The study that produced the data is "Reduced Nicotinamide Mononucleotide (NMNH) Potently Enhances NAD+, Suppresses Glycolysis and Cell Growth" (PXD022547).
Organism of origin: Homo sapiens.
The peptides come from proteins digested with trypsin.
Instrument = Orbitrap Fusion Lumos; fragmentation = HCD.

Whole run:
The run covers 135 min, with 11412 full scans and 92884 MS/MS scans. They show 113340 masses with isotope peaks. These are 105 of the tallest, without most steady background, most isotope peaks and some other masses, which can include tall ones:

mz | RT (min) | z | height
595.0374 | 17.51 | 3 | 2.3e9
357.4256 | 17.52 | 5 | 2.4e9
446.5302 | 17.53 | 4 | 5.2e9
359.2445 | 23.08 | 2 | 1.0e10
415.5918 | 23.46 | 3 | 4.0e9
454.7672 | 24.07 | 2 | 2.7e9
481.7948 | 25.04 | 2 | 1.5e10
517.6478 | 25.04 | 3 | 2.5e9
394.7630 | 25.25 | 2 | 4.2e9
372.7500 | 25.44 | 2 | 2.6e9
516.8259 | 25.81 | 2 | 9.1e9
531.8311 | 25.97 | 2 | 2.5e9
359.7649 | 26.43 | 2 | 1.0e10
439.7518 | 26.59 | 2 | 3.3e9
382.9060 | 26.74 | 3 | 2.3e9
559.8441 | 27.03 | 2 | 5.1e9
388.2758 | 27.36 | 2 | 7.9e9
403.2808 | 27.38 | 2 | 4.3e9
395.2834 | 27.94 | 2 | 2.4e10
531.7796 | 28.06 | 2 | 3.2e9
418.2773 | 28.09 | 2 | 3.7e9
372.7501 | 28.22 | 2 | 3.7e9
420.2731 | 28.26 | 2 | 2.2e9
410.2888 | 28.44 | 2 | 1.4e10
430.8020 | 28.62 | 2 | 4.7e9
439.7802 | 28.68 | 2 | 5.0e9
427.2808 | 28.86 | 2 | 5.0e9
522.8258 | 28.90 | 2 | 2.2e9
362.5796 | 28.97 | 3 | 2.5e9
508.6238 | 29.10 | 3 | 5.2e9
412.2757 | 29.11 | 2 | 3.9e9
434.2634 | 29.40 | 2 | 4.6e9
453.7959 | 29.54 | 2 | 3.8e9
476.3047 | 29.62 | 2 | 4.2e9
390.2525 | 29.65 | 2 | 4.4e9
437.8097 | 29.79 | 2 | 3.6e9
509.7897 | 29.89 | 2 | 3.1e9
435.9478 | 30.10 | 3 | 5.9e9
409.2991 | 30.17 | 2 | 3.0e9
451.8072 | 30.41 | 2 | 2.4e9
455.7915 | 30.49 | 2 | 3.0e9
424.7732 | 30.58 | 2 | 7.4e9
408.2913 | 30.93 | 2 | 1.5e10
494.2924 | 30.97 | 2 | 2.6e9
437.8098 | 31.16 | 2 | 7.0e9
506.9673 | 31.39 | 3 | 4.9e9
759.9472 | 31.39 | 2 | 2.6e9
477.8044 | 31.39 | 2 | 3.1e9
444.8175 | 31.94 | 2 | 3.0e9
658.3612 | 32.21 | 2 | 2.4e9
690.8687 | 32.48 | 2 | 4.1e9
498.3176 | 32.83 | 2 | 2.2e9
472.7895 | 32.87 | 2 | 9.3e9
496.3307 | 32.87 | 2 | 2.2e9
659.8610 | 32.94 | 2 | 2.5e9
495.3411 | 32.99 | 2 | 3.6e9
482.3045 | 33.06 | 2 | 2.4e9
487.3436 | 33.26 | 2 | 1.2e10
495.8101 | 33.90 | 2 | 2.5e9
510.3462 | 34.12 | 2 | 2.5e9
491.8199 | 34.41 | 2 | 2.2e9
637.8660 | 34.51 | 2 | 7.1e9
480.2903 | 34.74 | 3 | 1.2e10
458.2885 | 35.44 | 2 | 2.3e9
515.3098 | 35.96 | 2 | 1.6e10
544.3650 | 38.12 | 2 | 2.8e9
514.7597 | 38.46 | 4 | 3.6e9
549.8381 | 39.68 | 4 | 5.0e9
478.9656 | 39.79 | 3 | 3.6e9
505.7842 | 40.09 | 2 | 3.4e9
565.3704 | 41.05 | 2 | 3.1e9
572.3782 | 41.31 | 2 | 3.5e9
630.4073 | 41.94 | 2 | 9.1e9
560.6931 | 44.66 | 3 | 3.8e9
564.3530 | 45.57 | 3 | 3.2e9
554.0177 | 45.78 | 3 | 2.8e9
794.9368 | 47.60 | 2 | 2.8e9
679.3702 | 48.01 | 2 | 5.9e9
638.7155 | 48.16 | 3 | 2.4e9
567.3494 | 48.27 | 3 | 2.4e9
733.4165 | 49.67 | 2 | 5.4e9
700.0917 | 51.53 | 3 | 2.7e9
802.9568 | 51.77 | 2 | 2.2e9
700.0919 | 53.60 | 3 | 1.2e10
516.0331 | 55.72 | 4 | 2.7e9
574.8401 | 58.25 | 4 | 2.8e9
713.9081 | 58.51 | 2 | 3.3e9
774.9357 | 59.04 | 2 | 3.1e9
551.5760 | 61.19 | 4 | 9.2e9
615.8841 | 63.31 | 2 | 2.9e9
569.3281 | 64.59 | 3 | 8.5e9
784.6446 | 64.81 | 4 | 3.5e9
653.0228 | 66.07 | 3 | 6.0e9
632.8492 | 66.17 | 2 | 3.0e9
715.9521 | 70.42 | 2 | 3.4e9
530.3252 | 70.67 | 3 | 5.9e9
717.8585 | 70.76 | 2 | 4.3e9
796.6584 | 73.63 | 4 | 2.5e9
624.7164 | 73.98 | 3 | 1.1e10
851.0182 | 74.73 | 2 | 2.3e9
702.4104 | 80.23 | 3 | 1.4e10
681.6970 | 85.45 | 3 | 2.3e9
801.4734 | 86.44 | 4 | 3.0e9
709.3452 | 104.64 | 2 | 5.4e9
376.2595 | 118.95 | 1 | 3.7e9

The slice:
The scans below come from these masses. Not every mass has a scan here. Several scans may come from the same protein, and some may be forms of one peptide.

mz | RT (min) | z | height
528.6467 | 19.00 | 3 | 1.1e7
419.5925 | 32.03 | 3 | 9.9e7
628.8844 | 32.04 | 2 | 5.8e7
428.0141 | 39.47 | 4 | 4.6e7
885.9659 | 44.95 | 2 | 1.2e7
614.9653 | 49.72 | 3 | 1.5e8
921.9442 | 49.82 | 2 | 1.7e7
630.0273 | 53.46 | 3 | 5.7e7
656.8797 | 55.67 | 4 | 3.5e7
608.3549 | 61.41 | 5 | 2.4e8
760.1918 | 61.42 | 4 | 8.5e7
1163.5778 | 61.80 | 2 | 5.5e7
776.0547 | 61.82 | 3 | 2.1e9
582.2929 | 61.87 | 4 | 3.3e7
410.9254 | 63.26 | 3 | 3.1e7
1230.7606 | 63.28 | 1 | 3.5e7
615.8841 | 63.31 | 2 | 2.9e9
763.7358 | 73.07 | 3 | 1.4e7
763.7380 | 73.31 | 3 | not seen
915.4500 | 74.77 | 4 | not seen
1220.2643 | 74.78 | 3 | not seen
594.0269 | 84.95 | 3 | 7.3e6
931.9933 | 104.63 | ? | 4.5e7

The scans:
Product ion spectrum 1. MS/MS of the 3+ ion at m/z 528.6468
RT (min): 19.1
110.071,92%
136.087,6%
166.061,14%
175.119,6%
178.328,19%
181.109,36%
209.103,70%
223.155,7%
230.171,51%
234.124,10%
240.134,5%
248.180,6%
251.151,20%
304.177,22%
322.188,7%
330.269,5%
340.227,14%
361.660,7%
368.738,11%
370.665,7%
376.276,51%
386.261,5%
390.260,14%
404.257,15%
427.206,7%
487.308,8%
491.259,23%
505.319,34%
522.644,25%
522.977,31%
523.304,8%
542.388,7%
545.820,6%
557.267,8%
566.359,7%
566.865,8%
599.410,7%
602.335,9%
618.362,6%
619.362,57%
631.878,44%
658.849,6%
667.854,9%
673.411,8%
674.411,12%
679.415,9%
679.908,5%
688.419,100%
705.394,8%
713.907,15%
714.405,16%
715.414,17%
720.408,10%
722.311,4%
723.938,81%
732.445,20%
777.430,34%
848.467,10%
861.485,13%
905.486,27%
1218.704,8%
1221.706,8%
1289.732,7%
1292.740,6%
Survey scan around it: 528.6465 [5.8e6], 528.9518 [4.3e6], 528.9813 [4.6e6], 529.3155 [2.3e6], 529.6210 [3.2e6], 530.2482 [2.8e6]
Leading candidate: HALK[TMT6plex]GAGTNEK[TMT6plex] - very strong, 99%
From: Annexin A5 (ANXA5, P08758)
Labelled peaks:
376.28  y1
505.32  y2
619.36  y3
720.41  y4
777.43  y5
848.47  y6
905.49  y7
631.88  y8²⁺
688.42  y9²⁺
723.94  y10²⁺
209.10  b2
322.19  b3
340.23  b4²⁺
368.74  b5²⁺
404.26  b6²⁺
487.31  y2-H2O
602.34  y3-NH3
679.42  y9-H2O²⁺
679.91  y9-NH3²⁺
304.18  b3-H2O
181.11  a2
522.64  precursor-H2O³⁺
522.98  precursor-NH3³⁺
542.39  internal ALK[TMT6plex]
599.41  internal ALK[TMT6plex]G
110.07  imm H
230.17  whole tag

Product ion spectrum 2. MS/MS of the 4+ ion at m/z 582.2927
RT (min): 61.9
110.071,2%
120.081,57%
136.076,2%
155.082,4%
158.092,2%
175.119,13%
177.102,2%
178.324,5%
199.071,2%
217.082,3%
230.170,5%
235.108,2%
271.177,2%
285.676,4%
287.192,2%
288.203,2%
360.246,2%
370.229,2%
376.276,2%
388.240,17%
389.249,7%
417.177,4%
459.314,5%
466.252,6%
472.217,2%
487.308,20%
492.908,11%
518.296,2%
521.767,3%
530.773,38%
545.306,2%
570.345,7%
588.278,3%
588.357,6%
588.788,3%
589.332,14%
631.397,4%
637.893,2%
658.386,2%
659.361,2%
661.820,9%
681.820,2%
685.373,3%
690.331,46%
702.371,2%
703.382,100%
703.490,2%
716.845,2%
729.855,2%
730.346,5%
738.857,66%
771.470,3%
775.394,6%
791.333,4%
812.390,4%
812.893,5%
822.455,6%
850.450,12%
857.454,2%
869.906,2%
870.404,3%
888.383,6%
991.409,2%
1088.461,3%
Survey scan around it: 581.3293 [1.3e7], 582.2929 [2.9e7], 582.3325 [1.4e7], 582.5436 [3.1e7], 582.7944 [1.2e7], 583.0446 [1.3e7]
Leading candidate: [TMT6plex]-GTVTDFPGFDERADAETLR - very strong, 99%
From: Annexin A5 (ANXA5, P08758)
Labelled peaks:
175.12  y1
288.20  y2
389.25  y3
518.30  y4
589.33  y5
775.39  y7
466.25  y8²⁺
530.77  y9²⁺
661.82  y11²⁺
690.33  y12²⁺
738.86  y13²⁺
492.91  y13³⁺
812.39  y14²⁺
869.91  y15²⁺
287.19  b1
388.24  b2
487.31  b3
588.36  b4
703.38  b5
850.45  b6
158.09  y1-NH3
271.18  y2-NH3
521.77  y9-H2O²⁺
681.82  y12-NH3²⁺
729.86  y13-H2O²⁺
730.35  y13-NH3²⁺
370.23  b2-H2O
570.35  b4-H2O
685.37  b5-H2O
360.25  a2
459.31  a3
822.46  a6
155.08  internal PG
199.07  internal TD-H2O
217.08  internal TD
417.18  internal DFPG
472.22  internal DERA
120.08  imm F
230.17  whole tag
812.89  y14²⁺+i
870.40  y15²⁺+i

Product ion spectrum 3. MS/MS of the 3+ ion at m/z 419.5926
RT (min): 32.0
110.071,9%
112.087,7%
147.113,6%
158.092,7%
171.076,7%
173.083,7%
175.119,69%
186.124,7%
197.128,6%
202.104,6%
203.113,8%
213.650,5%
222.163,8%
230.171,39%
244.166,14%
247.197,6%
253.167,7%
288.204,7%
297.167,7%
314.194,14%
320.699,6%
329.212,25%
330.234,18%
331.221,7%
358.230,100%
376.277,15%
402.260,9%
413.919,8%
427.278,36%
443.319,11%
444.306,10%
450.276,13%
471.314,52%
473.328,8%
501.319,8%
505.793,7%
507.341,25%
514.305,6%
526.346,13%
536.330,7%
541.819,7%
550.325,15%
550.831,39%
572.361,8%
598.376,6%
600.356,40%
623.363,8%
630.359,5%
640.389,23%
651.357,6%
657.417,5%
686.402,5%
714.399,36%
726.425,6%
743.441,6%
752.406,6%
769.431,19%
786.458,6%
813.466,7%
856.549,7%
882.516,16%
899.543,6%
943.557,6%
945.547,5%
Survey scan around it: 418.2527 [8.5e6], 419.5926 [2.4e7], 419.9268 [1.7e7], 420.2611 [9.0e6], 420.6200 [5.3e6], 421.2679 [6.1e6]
Leading candidate: [TMT6plex]-QIENVLRR - very strong, 99%
From: Eukaryotic translation initiation factor 2 subunit 2 (EIF2S2, P20042)
Labelled peaks:
175.12  y1
331.22  y2
444.31  y3
657.42  y5
329.21  y5²⁺
786.46  y6
899.54  y7
450.28  y7²⁺
358.23  b1
471.31  b2
600.36  b3
714.40  b4
813.47  b5
158.09  y1-NH3
314.19  y2-NH3
427.28  y3-NH3
526.35  y4-NH3
640.39  y5-NH3
320.70  y5-NH3²⁺
769.43  y6-NH3
882.52  y7-NH3
330.23  a1
443.32  a2
572.36  a3
686.40  a4
413.92  precursor-NH3³⁺
112.09  imm R-NH3
230.17  whole tag

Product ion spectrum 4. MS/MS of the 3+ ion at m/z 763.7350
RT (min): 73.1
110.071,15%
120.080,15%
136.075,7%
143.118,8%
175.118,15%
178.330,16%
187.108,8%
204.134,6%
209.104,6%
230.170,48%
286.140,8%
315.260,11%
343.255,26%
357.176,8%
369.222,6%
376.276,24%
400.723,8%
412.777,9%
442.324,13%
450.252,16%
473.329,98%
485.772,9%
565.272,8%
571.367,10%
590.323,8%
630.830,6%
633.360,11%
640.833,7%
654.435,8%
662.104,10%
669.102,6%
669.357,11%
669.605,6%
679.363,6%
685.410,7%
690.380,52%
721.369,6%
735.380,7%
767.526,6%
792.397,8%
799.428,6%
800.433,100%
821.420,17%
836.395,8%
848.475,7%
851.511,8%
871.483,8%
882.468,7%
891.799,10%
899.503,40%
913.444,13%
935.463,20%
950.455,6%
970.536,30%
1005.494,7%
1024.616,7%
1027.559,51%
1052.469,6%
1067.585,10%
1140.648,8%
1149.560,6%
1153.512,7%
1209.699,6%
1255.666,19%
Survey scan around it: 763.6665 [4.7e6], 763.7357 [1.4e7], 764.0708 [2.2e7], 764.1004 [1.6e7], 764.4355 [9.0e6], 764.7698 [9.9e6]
Leading candidate: [TMT6plex]-LVENDVAGIDVNMGC[Carbamidomethyl]PK[TMT6plex] - very strong, 99%
From: tRNA-dihydrouridine(20) synthase [NAD(P)+]-like (DUS2, Q9NX74)
Labelled peaks:
376.28  y1
473.33  y2
633.36  y3
690.38  y4
821.42  y5
935.46  y6
1149.56  y8
343.26  b1
442.32  b2
571.37  b3
685.41  b4
800.43  b5
899.50  b6
970.54  b7
1027.56  b8
1140.65  b9
1255.67  b10
882.47  b6-NH3
315.26  a1
286.14  internal DVA
357.18  internal AGID
230.17  whole tag

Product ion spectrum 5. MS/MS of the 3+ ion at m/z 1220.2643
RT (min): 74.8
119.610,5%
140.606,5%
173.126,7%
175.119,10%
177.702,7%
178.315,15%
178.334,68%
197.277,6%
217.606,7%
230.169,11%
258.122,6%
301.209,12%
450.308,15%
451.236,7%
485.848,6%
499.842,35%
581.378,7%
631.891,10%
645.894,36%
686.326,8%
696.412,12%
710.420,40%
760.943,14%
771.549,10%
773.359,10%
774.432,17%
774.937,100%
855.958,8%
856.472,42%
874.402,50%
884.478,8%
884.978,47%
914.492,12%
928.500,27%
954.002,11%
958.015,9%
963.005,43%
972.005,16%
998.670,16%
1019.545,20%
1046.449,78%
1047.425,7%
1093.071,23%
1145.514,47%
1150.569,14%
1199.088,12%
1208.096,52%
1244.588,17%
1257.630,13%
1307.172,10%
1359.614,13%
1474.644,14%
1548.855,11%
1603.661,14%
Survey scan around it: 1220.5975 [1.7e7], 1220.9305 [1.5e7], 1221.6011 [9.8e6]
Leading candidate: [TMT6plex]-AIK[TMT6plex]QVYEEEYGSSLEDDVVGDTSGYYQR - very strong, 99%
From: Annexin A5 (ANXA5, P08758)
Labelled peaks:
175.12  y1
686.33  y5
773.36  y6
874.40  y7
1046.45  y9
1145.51  y10
1244.59  y11
1359.61  y12
1474.64  y13
1603.66  y14
301.21  b1
771.55  b3
450.31  b4²⁺
998.67  b5
499.84  b5²⁺
581.38  b6²⁺
645.89  b7²⁺
710.42  b8²⁺
1548.86  b9
774.94  b9²⁺
856.47  b10²⁺
884.98  b11²⁺
928.50  b12²⁺
972.01  b13²⁺
1093.07  b15²⁺
1150.57  b16²⁺
1208.10  b17²⁺
1257.63  b18²⁺
1307.17  b19²⁺
963.01  b13-H2O²⁺
1019.55  b14-H2O²⁺
1199.09  b17-H2O²⁺
230.17  whole tag

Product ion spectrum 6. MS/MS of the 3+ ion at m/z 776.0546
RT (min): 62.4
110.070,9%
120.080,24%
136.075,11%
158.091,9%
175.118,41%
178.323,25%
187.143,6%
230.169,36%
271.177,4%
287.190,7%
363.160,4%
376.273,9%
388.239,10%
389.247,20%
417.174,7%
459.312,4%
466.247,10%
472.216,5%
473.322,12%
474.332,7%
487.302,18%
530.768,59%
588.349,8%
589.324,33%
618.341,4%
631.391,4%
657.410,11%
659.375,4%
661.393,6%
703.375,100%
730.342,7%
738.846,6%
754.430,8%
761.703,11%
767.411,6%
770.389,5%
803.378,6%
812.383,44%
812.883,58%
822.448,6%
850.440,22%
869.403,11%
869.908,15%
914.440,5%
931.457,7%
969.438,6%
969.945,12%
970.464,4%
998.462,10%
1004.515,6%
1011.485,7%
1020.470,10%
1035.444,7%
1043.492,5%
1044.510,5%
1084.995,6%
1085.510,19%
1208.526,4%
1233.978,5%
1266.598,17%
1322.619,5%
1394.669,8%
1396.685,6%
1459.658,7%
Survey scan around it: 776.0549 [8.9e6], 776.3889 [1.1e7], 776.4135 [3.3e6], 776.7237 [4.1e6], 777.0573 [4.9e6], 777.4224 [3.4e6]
The same neutral mass as scan 2, in a different charge state. The peaks in common include scan 2's b6, y1, y3, y5, y8²⁺, y9²⁺, y13²⁺ and y14²⁺.
Leading candidate: [TMT6plex]-GTVTDFPGFDERADAETLR - very strong, 99%
From: Annexin A5 (ANXA5, P08758)
Labelled peaks:
175.12  y1
389.25  y3
589.32  y5
466.25  y8²⁺
530.77  y9²⁺
1322.62  y11
738.85  y13²⁺
812.38  y14²⁺
969.95  y17²⁺
1020.47  y18²⁺
287.19  b1
388.24  b2
487.30  b3
588.35  b4
703.38  b5
850.44  b6
1004.52  b8
1266.60  b10
869.40  b14²⁺
969.44  b16²⁺
158.09  y1-NH3
271.18  y2-NH3
1043.49  y9-NH3
1459.66  y13-NH3
730.34  y13-NH3²⁺
803.38  b13-NH3²⁺
459.31  a3
822.45  a6
417.17  internal DFPG
120.08  imm F
230.17  whole tag
812.88  y14²⁺+i
869.91  b14²⁺+i

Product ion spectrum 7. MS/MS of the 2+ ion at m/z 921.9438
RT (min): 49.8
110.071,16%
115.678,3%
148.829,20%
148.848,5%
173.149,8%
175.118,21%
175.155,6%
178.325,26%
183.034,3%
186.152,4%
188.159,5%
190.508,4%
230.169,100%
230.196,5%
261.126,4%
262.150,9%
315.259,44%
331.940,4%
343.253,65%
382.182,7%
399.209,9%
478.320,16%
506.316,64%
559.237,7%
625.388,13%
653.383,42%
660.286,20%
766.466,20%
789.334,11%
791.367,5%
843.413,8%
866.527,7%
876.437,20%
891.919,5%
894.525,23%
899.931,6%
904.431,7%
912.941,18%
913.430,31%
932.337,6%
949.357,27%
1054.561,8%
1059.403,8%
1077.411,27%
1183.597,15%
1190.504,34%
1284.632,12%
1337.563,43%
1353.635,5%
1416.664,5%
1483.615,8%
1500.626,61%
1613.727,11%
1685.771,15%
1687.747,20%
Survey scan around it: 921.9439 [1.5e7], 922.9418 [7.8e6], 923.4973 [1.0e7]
Leading candidate: [TMT6plex]-LYFLQC[Carbamidomethyl]ETC[Carbamidomethyl]HSR - very strong, 99%
From: Eukaryotic translation initiation factor 2 subunit 2 (EIF2S2, P20042)
Labelled peaks:
175.12  y1
262.15  y2
399.21  y3
559.24  y4
660.29  y5
789.33  y6
949.36  y7
1077.41  y8
1190.50  y9
1337.56  y10
1500.63  y11
343.25  b1
506.32  b2
653.38  b3
766.47  b4
894.53  b5
1054.56  b6
1183.60  b7
1284.63  b8
791.37  b10²⁺
382.18  y3-NH3
932.34  y7-NH3
1059.40  y8-H2O
1483.62  y11-NH3
315.26  a1
478.32  a2
625.39  a3
866.53  a5
912.94  precursor-H2O²⁺
913.43  precursor-NH3²⁺
110.07  imm H
230.17  whole tag

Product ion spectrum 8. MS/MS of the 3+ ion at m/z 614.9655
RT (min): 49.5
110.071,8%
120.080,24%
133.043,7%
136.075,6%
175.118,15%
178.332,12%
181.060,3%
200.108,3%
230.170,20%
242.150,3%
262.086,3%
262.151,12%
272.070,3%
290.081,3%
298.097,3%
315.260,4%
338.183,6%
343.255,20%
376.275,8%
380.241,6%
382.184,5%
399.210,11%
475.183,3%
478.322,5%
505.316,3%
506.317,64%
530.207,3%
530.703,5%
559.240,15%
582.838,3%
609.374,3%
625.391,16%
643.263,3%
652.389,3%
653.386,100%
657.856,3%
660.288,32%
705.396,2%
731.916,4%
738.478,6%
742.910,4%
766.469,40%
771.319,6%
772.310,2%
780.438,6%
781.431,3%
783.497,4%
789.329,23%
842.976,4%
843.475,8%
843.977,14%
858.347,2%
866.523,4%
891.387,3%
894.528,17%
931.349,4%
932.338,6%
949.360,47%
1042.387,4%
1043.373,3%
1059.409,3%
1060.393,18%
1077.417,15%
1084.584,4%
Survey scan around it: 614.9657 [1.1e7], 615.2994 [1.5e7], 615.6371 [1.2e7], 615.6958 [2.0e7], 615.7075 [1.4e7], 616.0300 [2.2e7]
The same neutral mass as scan 7, at another charge and at about the same time. Recurring here: scan 7's y1, y2, y3, y4, y5, y6, y7 and y8.
Leading candidate: [TMT6plex]-LYFLQC[Carbamidomethyl]ETC[Carbamidomethyl]HSR - very strong, 99%
From: Eukaryotic translation initiation factor 2 subunit 2 (EIF2S2, P20042)
Labelled peaks:
175.12  y1
262.15  y2
399.21  y3
200.11  y3²⁺
559.24  y4
660.29  y5
789.33  y6
949.36  y7
475.18  y7²⁺
1077.42  y8
343.26  b1
506.32  b2
653.39  b3
766.47  b4
894.53  b5
382.18  y3-NH3
643.26  y5-NH3
771.32  y6-H2O
772.31  y6-NH3
931.35  y7-H2O
932.34  y7-NH3
1059.41  y8-H2O
1060.39  y8-NH3
530.21  y8-H2O²⁺
530.70  y8-NH3²⁺
315.26  a1
478.32  a2
625.39  a3
738.48  a4
242.15  internal LQ
262.09  internal TC[Carbamidomethyl]
272.07  internal C[Carbamidomethyl]E-H2O
290.08  internal C[Carbamidomethyl]E
298.10  internal C[Carbamidomethyl]H
110.07  imm H
120.08  imm F
133.04  imm C(cam)
136.08  imm Y
230.17  whole tag

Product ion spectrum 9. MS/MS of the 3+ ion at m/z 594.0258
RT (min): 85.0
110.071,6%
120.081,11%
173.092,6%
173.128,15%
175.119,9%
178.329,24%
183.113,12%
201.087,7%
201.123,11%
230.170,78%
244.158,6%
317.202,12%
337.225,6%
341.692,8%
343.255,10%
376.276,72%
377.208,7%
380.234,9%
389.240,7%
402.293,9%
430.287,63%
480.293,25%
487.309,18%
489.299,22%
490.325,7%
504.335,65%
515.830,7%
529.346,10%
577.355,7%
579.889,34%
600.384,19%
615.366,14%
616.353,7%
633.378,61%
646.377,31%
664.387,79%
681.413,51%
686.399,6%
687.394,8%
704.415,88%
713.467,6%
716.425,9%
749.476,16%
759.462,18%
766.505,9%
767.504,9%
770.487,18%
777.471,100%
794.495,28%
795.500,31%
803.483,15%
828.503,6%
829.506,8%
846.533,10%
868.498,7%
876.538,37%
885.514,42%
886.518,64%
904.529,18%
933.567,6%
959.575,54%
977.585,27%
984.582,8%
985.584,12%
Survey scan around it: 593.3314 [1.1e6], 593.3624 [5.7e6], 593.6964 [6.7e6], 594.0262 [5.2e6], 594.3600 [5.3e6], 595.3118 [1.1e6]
Leading candidate: [TMT6plex]-LFSSIVTVAEQK[TMT6plex] - very strong, 99%
From: tRNA-dihydrouridine(20) synthase [NAD(P)+]-like (DUS2, Q9NX74)
Labelled peaks:
376.28  y1
504.34  y2
633.38  y3
704.42  y4
803.48  y5
904.53  y6
343.26  b1
490.33  b2
577.36  b3
664.39  b4
777.47  b5
876.54  b6
977.59  b7
487.31  y2-NH3
244.16  y2-NH3²⁺
615.37  y3-H2O
616.35  y3-NH3
686.40  y4-H2O
687.39  y4-NH3
886.52  y6-H2O
985.58  y7-H2O
646.38  b4-H2O
759.46  b5-H2O
959.58  b7-H2O
749.48  a5
173.09  internal AE-CO
173.13  internal SI-CO
183.11  internal SI-H2O
201.09  internal AE
201.12  internal SI
120.08  imm F
230.17  whole tag

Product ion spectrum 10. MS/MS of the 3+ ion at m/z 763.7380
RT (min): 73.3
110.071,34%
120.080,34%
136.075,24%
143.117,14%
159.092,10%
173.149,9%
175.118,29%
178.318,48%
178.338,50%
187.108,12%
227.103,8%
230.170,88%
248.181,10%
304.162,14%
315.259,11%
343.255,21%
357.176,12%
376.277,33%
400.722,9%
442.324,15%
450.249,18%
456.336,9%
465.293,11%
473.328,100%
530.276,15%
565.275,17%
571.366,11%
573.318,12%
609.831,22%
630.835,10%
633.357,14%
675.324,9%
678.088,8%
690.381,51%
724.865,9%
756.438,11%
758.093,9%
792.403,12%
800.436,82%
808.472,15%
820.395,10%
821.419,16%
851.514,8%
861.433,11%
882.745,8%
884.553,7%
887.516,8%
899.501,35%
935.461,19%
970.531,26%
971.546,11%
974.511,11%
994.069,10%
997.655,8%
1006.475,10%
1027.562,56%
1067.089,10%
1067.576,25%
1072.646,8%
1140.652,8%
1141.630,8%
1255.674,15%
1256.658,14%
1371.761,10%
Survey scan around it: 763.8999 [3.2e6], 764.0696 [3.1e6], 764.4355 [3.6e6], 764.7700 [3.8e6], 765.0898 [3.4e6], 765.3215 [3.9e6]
Same precursor as scan 4 and at about the same time. Shared peaks include scan 4's b9, b10, y1, y2, y3, y4, y5 and y6.
Leading candidate: [TMT6plex]-LVENDVAGIDVNMGC[Carbamidomethyl]PK[TMT6plex] - very strong, 99%
From: tRNA-dihydrouridine(20) synthase [NAD(P)+]-like (DUS2, Q9NX74)
Labelled peaks:
376.28  y1
473.33  y2
633.36  y3
690.38  y4
821.42  y5
935.46  y6
343.26  b1
442.32  b2
571.37  b3
800.44  b5
899.50  b6
970.53  b7
1027.56  b8
1140.65  b9
1255.67  b10
315.26  a1
357.18  internal AGID
230.17  whole tag

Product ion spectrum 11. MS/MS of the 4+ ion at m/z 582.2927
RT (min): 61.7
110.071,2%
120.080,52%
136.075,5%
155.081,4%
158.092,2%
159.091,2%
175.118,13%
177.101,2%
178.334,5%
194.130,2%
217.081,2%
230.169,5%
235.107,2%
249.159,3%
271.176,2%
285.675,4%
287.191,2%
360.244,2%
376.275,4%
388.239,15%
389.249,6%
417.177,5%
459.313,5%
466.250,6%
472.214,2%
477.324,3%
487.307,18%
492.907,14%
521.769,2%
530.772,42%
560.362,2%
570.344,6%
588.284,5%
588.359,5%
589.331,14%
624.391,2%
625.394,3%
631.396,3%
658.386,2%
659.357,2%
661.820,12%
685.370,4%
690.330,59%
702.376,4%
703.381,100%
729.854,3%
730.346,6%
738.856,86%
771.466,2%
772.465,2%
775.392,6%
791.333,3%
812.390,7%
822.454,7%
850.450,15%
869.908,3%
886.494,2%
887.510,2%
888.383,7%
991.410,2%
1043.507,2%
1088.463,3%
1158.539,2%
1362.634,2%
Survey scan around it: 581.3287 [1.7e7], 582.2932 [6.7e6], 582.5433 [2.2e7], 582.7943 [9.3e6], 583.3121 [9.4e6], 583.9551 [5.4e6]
The same precursor as scan 2 and at about the same time. Recurring here: scan 2's y8²⁺, y9²⁺, y11²⁺, y12²⁺, y13²⁺, y13³⁺, y14²⁺ and y15²⁺.
Leading candidate: [TMT6plex]-GTVTDFPGFDERADAETLR - very strong, 99%
From: Annexin A5 (ANXA5, P08758)
Labelled peaks:
175.12  y1
389.25  y3
589.33  y5
775.39  y7
466.25  y8²⁺
530.77  y9²⁺
588.28  y10²⁺
661.82  y11²⁺
690.33  y12²⁺
738.86  y13²⁺
492.91  y13³⁺
812.39  y14²⁺
869.91  y15²⁺
287.19  b1
388.24  b2
487.31  b3
588.36  b4
703.38  b5
850.45  b6
158.09  y1-NH3
271.18  y2-NH3
1043.51  y9-NH3
521.77  y9-H2O²⁺
1158.54  y10-NH3
1362.63  y12-NH3
729.85  y13-H2O²⁺
730.35  y13-NH3²⁺
570.34  b4-H2O
685.37  b5-H2O
360.24  a2
459.31  a3
560.36  a4
822.45  a6
155.08  internal PG
217.08  internal TD
417.18  internal DFPG
472.21  internal DERA
120.08  imm F
230.17  whole tag

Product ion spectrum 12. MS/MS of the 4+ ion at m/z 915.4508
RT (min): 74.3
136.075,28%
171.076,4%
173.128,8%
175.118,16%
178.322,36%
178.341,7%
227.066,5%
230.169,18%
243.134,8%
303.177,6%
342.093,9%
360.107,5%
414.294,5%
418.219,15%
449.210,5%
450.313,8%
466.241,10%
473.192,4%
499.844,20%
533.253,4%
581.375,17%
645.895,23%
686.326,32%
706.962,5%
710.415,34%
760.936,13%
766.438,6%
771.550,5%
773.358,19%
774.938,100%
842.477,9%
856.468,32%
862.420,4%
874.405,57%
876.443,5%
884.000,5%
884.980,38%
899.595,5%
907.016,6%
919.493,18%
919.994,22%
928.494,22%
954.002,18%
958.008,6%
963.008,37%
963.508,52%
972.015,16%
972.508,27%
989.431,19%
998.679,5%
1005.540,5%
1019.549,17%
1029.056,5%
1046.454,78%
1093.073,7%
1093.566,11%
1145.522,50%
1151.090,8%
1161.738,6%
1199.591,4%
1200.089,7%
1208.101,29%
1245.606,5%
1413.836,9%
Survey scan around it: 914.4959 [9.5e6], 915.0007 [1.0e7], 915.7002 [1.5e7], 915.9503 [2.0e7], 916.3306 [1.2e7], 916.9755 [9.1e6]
The same neutral mass as scan 5, at another charge and at about the same time. Recurring here: that scan's b15²⁺, b17²⁺, y1, y5, y6, y7, y9 and y10.
Leading candidate: [TMT6plex]-AIK[TMT6plex]QVYEEEYGSSLEDDVVGDTSGYYQR - very strong, 99%
From: Annexin A5 (ANXA5, P08758)
Labelled peaks:
175.12  y1
303.18  y2
466.24  y3
686.33  y5
773.36  y6
874.41  y7
989.43  y8
1046.45  y9
1145.52  y10
414.29  b2
771.55  b3
998.68  b5
499.84  b5²⁺
1161.74  b6
581.38  b6²⁺
645.90  b7²⁺
710.42  b8²⁺
774.94  b9²⁺
856.47  b10²⁺
884.98  b11²⁺
928.49  b12²⁺
972.02  b13²⁺
1093.07  b15²⁺
1208.10  b17²⁺
449.21  y3-NH3
919.49  b12-H2O²⁺
963.01  b13-H2O²⁺
1019.55  b14-H2O²⁺
1199.59  b17-NH3²⁺
243.13  internal LE
136.08  imm Y
230.17  whole tag
919.99  b12-H2O²⁺+i
963.51  b13-H2O²⁺+i
1093.57  b15²⁺+i
1200.09  b17-NH3²⁺+i

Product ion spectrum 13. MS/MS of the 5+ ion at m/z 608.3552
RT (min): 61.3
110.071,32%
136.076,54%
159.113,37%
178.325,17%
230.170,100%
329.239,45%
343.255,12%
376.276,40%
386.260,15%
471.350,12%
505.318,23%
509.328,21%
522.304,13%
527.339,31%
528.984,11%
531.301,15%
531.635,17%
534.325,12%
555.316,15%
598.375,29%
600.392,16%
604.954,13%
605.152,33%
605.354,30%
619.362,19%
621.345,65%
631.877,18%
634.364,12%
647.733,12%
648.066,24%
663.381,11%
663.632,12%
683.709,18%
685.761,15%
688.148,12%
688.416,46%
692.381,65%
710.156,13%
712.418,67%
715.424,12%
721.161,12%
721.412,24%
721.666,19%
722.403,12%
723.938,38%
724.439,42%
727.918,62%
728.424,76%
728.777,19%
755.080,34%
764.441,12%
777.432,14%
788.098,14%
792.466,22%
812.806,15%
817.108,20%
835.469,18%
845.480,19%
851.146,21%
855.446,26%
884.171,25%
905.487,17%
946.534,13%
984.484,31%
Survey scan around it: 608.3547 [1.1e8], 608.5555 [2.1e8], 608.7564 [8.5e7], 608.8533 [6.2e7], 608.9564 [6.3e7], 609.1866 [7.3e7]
Relative to scan 1, this peptide measures about 1453.82 Da heavier. Shared peaks include that scan's y1, y2, y3, y5, y7, y8²⁺, y9²⁺ and y10²⁺.
Leading candidate: [TMT6plex]-LYDAYELK[TMT6plex]HALK[TMT6plex]GAGTNEK[TMT6plex] - very strong, 99%
From: Annexin A5 (ANXA5, P08758)
Labelled peaks:
376.28  y1
505.32  y2
619.36  y3
777.43  y5
905.49  y7
631.88  y8²⁺
688.42  y9²⁺
723.94  y10²⁺
792.47  y11²⁺
647.73  y12³⁺
343.26  b1
621.35  b3
692.38  b4
855.45  b5
984.48  b6
727.92  b8²⁺
531.30  b9³⁺
715.42  y10-NH3²⁺
604.95  precursor-NH3⁵⁺
600.39  internal ELK[TMT6plex]
110.07  imm H
136.08  imm Y
230.17  whole tag
531.64  b9³⁺+i
605.15  precursor-NH3⁵⁺+i
605.35  precursor-NH3⁵⁺+2i
648.07  y12³⁺+i
724.44  y10²⁺+i
728.42  b8²⁺+i

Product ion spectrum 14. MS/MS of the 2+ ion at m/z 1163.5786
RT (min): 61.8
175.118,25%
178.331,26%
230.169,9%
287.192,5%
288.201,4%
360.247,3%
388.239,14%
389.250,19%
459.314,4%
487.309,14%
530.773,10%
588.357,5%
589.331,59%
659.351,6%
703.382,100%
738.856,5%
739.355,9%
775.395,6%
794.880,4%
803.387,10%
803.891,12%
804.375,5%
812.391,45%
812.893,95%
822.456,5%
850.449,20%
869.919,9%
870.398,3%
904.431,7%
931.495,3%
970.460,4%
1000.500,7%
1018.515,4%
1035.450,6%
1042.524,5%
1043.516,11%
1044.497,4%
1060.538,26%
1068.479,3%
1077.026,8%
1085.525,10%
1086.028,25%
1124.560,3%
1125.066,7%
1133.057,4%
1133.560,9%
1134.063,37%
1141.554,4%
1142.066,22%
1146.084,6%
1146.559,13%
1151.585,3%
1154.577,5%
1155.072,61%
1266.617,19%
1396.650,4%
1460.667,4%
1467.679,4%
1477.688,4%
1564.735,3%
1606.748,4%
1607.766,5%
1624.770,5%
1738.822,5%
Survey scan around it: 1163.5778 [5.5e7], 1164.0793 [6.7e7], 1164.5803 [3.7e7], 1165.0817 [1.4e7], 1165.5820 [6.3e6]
Same neutral mass as scan 6, at another charge. The peaks in common include that scan's b6, b10, y1, y3, y5, y9²⁺, y13²⁺ and y14²⁺.
Leading candidate: [TMT6plex]-GTVTDFPGFDERADAETLR - very strong, 99%
From: Annexin A5 (ANXA5, P08758)
Labelled peaks:
175.12  y1
288.20  y2
389.25  y3
589.33  y5
775.40  y7
931.50  y8
1060.54  y9
530.77  y9²⁺
738.86  y13²⁺
812.39  y14²⁺
287.19  b1
388.24  b2
487.31  b3
588.36  b4
703.38  b5
850.45  b6
1151.59  b9
1266.62  b10
1042.52  y9-H2O
1043.52  y9-NH3
1606.75  y14-NH3
803.39  b13-NH3²⁺
360.25  a2
459.31  a3
822.46  a6
1154.58  precursor-H2O²⁺
1155.07  precursor-NH3²⁺
230.17  whole tag
803.89  b13-NH3²⁺+i

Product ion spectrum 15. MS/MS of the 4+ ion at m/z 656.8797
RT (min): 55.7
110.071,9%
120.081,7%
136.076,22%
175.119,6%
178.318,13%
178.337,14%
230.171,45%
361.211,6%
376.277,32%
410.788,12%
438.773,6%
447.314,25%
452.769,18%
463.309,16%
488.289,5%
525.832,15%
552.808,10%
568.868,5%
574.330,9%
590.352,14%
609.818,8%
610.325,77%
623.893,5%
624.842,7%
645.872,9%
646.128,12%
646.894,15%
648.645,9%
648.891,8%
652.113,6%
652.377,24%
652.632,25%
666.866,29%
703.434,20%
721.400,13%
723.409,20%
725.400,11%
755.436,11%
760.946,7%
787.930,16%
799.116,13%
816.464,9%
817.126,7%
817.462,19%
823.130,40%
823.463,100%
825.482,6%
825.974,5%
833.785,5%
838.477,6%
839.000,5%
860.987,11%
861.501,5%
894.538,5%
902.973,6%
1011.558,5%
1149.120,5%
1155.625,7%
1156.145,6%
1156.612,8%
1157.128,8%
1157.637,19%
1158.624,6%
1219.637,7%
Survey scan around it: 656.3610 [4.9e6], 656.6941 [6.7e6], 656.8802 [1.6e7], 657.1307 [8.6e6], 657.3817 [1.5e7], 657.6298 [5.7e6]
Leading candidate: [TMT6plex]-MK[TMT6plex]GEAEDILETEK[TMT6plex]SK[TMT6plex] - very strong, 99%
From: Plasminogen receptor (KT) (PLGRKT, Q9HBL7)
Labelled peaks:
376.28  y1
463.31  y2
410.79  y3²⁺
525.83  y5²⁺
590.35  y6²⁺
646.89  y7²⁺
703.43  y8²⁺
760.95  y9²⁺
860.99  y11²⁺
574.33  y11³⁺
755.44  y14³⁺
361.21  b1
452.77  b4²⁺
488.29  b5²⁺
552.81  b6²⁺
1219.64  b7
610.33  b7²⁺
666.87  b8²⁺
723.41  b9²⁺
787.93  b10²⁺
902.97  b12²⁺
721.40  b13³⁺
816.46  y10-H2O²⁺
652.38  precursor-H2O⁴⁺
230.17  whole tag
652.63  precursor-H2O⁴⁺+i

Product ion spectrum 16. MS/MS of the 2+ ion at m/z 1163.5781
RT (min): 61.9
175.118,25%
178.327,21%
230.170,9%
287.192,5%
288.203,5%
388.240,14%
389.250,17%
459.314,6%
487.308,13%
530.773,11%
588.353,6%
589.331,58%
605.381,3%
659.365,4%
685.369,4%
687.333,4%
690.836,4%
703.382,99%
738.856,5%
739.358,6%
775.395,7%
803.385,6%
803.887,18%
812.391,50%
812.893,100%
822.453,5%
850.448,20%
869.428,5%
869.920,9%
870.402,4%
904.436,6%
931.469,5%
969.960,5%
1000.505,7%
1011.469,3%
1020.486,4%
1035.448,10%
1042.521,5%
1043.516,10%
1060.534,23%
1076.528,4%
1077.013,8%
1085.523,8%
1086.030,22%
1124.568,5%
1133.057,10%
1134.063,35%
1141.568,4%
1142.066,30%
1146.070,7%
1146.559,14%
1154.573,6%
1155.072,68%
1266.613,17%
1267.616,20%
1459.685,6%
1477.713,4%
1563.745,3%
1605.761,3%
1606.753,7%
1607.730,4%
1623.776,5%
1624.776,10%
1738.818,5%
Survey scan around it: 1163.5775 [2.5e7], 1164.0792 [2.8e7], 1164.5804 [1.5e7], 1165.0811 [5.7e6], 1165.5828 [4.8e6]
Same neutral mass as scan 2, in a different charge state and at about the same time. Shared peaks include that scan's y1, y2, y3, y5, y7, y9²⁺, y13²⁺ and y14²⁺.
Leading candidate: [TMT6plex]-GTVTDFPGFDERADAETLR - very strong, 99%
From: Annexin A5 (ANXA5, P08758)
Labelled peaks:
175.12  y1
288.20  y2
389.25  y3
589.33  y5
775.40  y7
1060.53  y9
530.77  y9²⁺
738.86  y13²⁺
1623.78  y14
812.39  y14²⁺
1738.82  y15
969.96  y17²⁺
1020.49  y18²⁺
287.19  b1
388.24  b2
487.31  b3
588.35  b4
703.38  b5
850.45  b6
1266.61  b10
869.43  b14²⁺
1076.53  b18²⁺
687.33  y6-NH3
1042.52  y9-H2O
1043.52  y9-NH3
1459.69  y13-NH3
1606.75  y14-NH3
803.89  y14-NH3²⁺
685.37  b5-H2O
1605.76  b13-NH3
803.39  b13-NH3²⁺
1011.47  b17-NH3²⁺
459.31  a3
822.45  a6
1154.57  precursor-H2O²⁺
1155.07  precursor-NH3²⁺
230.17  whole tag
739.36  y13²⁺+i
1267.62  b10+i
1624.78  y14+i

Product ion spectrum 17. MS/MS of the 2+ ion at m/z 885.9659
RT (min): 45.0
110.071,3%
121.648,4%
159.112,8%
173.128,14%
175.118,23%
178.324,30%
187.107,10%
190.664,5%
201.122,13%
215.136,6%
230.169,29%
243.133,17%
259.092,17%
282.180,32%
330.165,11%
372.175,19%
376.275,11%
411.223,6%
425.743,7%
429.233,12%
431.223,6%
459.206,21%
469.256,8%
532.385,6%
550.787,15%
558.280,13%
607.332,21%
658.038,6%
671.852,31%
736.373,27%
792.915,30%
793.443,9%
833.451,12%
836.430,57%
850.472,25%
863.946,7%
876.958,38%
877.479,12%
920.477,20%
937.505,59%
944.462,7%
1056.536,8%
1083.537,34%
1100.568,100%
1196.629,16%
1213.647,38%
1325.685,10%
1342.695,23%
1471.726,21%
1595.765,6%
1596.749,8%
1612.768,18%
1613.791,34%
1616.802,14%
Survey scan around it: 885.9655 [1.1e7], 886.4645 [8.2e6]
Leading candidate: VSLEEIYSGC[Carbamidomethyl]TK[TMT6plex]R - very strong, 99%
From: DnaJ homolog subfamily B member 4 (DNAJB4, Q9UDY4)
Labelled peaks:
175.12  y1
793.44  y4
850.47  y5
937.51  y6
469.26  y6²⁺
1100.57  y7
550.79  y7²⁺
1213.65  y8
607.33  y8²⁺
1342.70  y9
671.85  y9²⁺
1471.73  y10
736.37  y10²⁺
792.92  y11²⁺
836.43  y12²⁺
187.11  b2
429.23  b4
558.28  b5
833.45  y5-NH3
920.48  y6-NH3
1083.54  y7-NH3
1196.63  y8-NH3
282.18  b3-H2O
411.22  b4-H2O
159.11  a2
876.96  precursor-H2O²⁺
173.13  internal SL-CO
201.12  internal SL
215.14  internal LE-CO
243.13  internal LE
259.09  internal EE
330.17  internal SLE
372.18  internal LEE
459.21  internal SLEE
230.17  whole tag

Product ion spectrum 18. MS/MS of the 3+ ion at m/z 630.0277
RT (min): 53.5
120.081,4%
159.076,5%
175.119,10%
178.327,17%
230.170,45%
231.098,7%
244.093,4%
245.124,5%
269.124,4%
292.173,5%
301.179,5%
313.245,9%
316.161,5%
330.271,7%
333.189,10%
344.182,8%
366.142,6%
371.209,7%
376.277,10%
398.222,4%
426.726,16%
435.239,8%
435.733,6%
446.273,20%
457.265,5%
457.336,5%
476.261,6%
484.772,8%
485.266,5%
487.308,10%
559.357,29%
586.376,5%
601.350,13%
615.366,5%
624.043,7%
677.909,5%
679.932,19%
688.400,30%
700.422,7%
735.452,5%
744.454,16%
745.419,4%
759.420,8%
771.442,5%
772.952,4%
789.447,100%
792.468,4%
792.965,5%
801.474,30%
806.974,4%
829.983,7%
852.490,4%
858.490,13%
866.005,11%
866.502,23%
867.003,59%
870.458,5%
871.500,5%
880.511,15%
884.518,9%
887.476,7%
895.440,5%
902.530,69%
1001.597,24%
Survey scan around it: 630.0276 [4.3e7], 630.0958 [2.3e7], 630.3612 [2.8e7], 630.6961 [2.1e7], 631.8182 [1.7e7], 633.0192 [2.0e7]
Leading candidate: GAGTNEK[TMT6plex]VLTEIIASR - very strong, 99%
From: Annexin A5 (ANXA5, P08758)
Labelled peaks:
175.12  y1
333.19  y3
446.27  y4
559.36  y5
688.40  y6
789.45  y7
902.53  y8
1001.60  y9
679.93  y10²⁺
744.45  y11²⁺
801.47  y12²⁺
880.51  y14²⁺
887.48  b7
245.12  y2-NH3
316.16  y3-NH3
771.44  y7-H2O
884.52  y8-H2O
735.45  y11-H2O²⁺
792.47  y12-H2O²⁺
792.97  y12-NH3²⁺
871.50  y14-H2O²⁺
269.12  b4-H2O
870.46  b7-NH3
435.24  b7-H2O²⁺
435.73  b7-NH3²⁺
484.77  b8-H2O²⁺
485.27  b8-NH3²⁺
159.08  internal GT
231.10  internal TE
244.09  internal NE
344.18  internal LTE
457.27  internal LTEI
457.34  internal K[TMT6plex]V
487.31  internal EK[TMT6plex]
586.38  internal EK[TMT6plex]V
601.35  internal NEK[TMT6plex]
700.42  internal NEK[TMT6plex]V
230.17  whole tag

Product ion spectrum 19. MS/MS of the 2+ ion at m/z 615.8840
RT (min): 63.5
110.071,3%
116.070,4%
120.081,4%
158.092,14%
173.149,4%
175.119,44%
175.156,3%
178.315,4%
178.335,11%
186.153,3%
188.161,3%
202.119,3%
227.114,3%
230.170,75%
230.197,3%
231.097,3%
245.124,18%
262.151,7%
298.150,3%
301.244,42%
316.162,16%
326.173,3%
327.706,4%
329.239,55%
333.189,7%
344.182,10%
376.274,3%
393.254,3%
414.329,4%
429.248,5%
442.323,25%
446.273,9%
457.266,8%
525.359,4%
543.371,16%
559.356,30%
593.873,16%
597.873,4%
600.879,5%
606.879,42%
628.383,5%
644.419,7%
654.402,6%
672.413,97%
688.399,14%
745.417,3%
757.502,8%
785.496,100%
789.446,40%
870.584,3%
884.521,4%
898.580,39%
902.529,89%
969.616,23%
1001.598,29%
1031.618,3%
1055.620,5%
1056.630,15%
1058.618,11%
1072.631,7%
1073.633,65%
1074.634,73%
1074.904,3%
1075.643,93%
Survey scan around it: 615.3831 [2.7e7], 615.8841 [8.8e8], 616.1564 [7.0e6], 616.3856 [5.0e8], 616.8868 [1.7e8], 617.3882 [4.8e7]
Relative to scan 18, the neutral mass is about 657.31 Da lighter. Recurring here: scan 18's y1, y3, y4, y5, y6, y7 and y8.
Leading candidate: [TMT6plex]-VLTEIIASR - very strong, 99%
From: Annexin A5 (ANXA5, P08758)
Labelled peaks:
175.12  y1
262.15  y2
333.19  y3
446.27  y4
559.36  y5
688.40  y6
789.45  y7
902.53  y8
329.24  b1
442.32  b2
543.37  b3
672.41  b4
785.50  b5
898.58  b6
969.62  b7
158.09  y1-NH3
245.12  y2-NH3
316.16  y3-NH3
429.25  y4-NH3
884.52  y8-H2O
525.36  b3-H2O
654.40  b4-H2O
301.24  a1
414.33  a2
644.42  a4
757.50  a5
870.58  a6
606.88  precursor-H2O²⁺
231.10  internal TE
326.17  internal LTE-H2O
344.18  internal LTE
457.27  internal LTEI
230.17  whole tag

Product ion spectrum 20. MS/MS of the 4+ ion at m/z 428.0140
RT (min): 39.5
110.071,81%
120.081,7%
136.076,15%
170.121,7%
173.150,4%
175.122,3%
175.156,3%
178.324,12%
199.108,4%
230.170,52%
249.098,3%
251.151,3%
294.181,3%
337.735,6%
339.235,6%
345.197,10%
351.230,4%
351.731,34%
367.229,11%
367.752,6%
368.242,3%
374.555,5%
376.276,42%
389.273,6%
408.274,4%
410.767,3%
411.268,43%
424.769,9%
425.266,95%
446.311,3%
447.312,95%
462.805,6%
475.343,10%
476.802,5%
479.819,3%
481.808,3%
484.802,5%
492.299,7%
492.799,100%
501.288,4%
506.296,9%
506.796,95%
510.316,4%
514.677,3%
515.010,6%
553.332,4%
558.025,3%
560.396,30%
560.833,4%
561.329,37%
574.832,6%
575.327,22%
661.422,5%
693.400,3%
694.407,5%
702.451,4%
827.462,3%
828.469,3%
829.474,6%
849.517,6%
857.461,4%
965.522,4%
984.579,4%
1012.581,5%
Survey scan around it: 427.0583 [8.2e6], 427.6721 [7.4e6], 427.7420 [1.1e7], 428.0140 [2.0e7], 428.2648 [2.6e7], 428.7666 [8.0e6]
Leading candidate: [TMT6plex]-DK[TMT6plex]FYHLAK[TMT6plex] - very strong, 99%
From: pre-rRNA 2'-O-ribose RNA methyltransferase FTSJ3 (FTSJ3, Q8IY81)
Labelled peaks:
376.28  y1
447.31  y2
560.40  y3
345.20  b1
702.45  b2
351.73  b2²⁺
849.52  b3
425.27  b3²⁺
1012.58  b4
506.80  b4²⁺
575.33  b5²⁺
251.15  internal HL
110.07  imm H
120.08  imm F
136.08  imm Y
230.17  whole tag

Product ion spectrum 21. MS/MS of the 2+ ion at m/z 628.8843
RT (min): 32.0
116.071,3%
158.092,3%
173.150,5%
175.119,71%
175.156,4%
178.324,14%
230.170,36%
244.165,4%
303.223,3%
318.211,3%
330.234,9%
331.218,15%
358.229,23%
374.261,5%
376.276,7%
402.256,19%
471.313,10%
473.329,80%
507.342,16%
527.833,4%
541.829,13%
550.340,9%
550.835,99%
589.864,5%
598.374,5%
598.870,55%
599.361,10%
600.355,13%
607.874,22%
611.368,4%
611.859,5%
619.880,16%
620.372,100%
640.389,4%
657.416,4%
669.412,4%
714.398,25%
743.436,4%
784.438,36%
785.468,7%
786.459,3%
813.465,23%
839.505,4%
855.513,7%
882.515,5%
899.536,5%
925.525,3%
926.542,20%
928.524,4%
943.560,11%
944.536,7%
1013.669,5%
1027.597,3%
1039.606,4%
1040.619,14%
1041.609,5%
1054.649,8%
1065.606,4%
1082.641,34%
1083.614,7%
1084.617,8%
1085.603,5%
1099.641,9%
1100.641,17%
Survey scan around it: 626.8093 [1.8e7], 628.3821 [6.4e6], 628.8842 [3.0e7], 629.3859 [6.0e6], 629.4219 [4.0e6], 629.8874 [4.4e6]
Same neutral mass as scan 3, in a different charge state and at about the same time. Recurring here: scan 3's b3, b4, b5, y1, y2, y5, y6 and y7.
Leading candidate: [TMT6plex]-QIENVLRR - very strong, 98%
From: Eukaryotic translation initiation factor 2 subunit 2 (EIF2S2, P20042)
Labelled peaks:
175.12  y1
331.22  y2
657.42  y5
786.46  y6
899.54  y7
358.23  b1
471.31  b2
600.36  b3
714.40  b4
813.47  b5
926.54  b6
1082.64  b7
541.83  b7²⁺
158.09  y1-NH3
640.39  y5-NH3
882.52  y7-NH3
330.23  a1
785.47  a5
1054.65  a7
619.88  precursor-H2O²⁺
620.37  precursor-NH3²⁺
230.17  whole tag

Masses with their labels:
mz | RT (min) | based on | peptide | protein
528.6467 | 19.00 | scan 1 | HALK[TMT6plex]GAGTNEK[TMT6plex] | ANXA5
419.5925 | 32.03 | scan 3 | [TMT6plex]-QIENVLRR | EIF2S2
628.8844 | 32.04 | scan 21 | [TMT6plex]-QIENVLRR | EIF2S2
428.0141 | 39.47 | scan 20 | [TMT6plex]-DK[TMT6plex]FYHLAK[TMT6plex] | FTSJ3
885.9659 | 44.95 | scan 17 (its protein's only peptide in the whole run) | VSLEEIYSGC[Carbamidomethyl]TK[TMT6plex]R | DNAJB4 (rests on one peptide)
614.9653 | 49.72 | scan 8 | [TMT6plex]-LYFLQC[Carbamidomethyl]ETC[Carbamidomethyl]HSR | EIF2S2
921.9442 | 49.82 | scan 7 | [TMT6plex]-LYFLQC[Carbamidomethyl]ETC[Carbamidomethyl]HSR | EIF2S2
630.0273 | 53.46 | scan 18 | GAGTNEK[TMT6plex]VLTEIIASR | ANXA5
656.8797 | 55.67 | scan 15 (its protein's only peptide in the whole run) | [TMT6plex]-MK[TMT6plex]GEAEDILETEK[TMT6plex]SK[TMT6plex] | PLGRKT (rests on one peptide)
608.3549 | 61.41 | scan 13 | [TMT6plex]-LYDAYELK[TMT6plex]HALK[TMT6plex]GAGTNEK[TMT6plex] | ANXA5
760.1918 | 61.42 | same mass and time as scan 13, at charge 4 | [TMT6plex]-LYDAYELK[TMT6plex]HALK[TMT6plex]GAGTNEK[TMT6plex] | ANXA5
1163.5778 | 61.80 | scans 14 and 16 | [TMT6plex]-GTVTDFPGFDERADAETLR | ANXA5
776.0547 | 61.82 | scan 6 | [TMT6plex]-GTVTDFPGFDERADAETLR | ANXA5
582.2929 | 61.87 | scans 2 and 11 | [TMT6plex]-GTVTDFPGFDERADAETLR | ANXA5
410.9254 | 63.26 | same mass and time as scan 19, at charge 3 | [TMT6plex]-VLTEIIASR | ANXA5
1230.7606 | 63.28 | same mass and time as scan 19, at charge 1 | [TMT6plex]-VLTEIIASR | ANXA5
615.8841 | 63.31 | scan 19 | [TMT6plex]-VLTEIIASR | ANXA5
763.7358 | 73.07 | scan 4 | [TMT6plex]-LVENDVAGIDVNMGC[Carbamidomethyl]PK[TMT6plex] | DUS2
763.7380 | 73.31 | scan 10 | [TMT6plex]-LVENDVAGIDVNMGC[Carbamidomethyl]PK[TMT6plex] | DUS2
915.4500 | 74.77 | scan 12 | [TMT6plex]-AIK[TMT6plex]QVYEEEYGSSLEDDVVGDTSGYYQR | ANXA5
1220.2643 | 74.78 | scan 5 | [TMT6plex]-AIK[TMT6plex]QVYEEEYGSSLEDDVVGDTSGYYQR | ANXA5
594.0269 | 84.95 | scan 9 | [TMT6plex]-LFSSIVTVAEQK[TMT6plex] | DUS2
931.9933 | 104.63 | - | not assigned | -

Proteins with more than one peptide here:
- Scans 1, 2, 5, 6, 11, 12, 13, 14, 16, 18 and 19: 6 peptides of Annexin A5 (ANXA5, P08758). These scans cover residues 7-25, 90-117 and 124-151 of its 320 residues.
- Scans 3, 7, 8 and 21: 2 peptides of Eukaryotic translation initiation factor 2 subunit 2 (EIF2S2, P20042). These scans cover residues 266-273 and 297-308 of its 333 residues.
- Scans 4, 9 and 10: 2 peptides of tRNA-dihydrouridine(20) synthase [NAD(P)+]-like (DUS2, Q9NX74). These scans cover residues 102-118 and 398-409 of its 493 residues.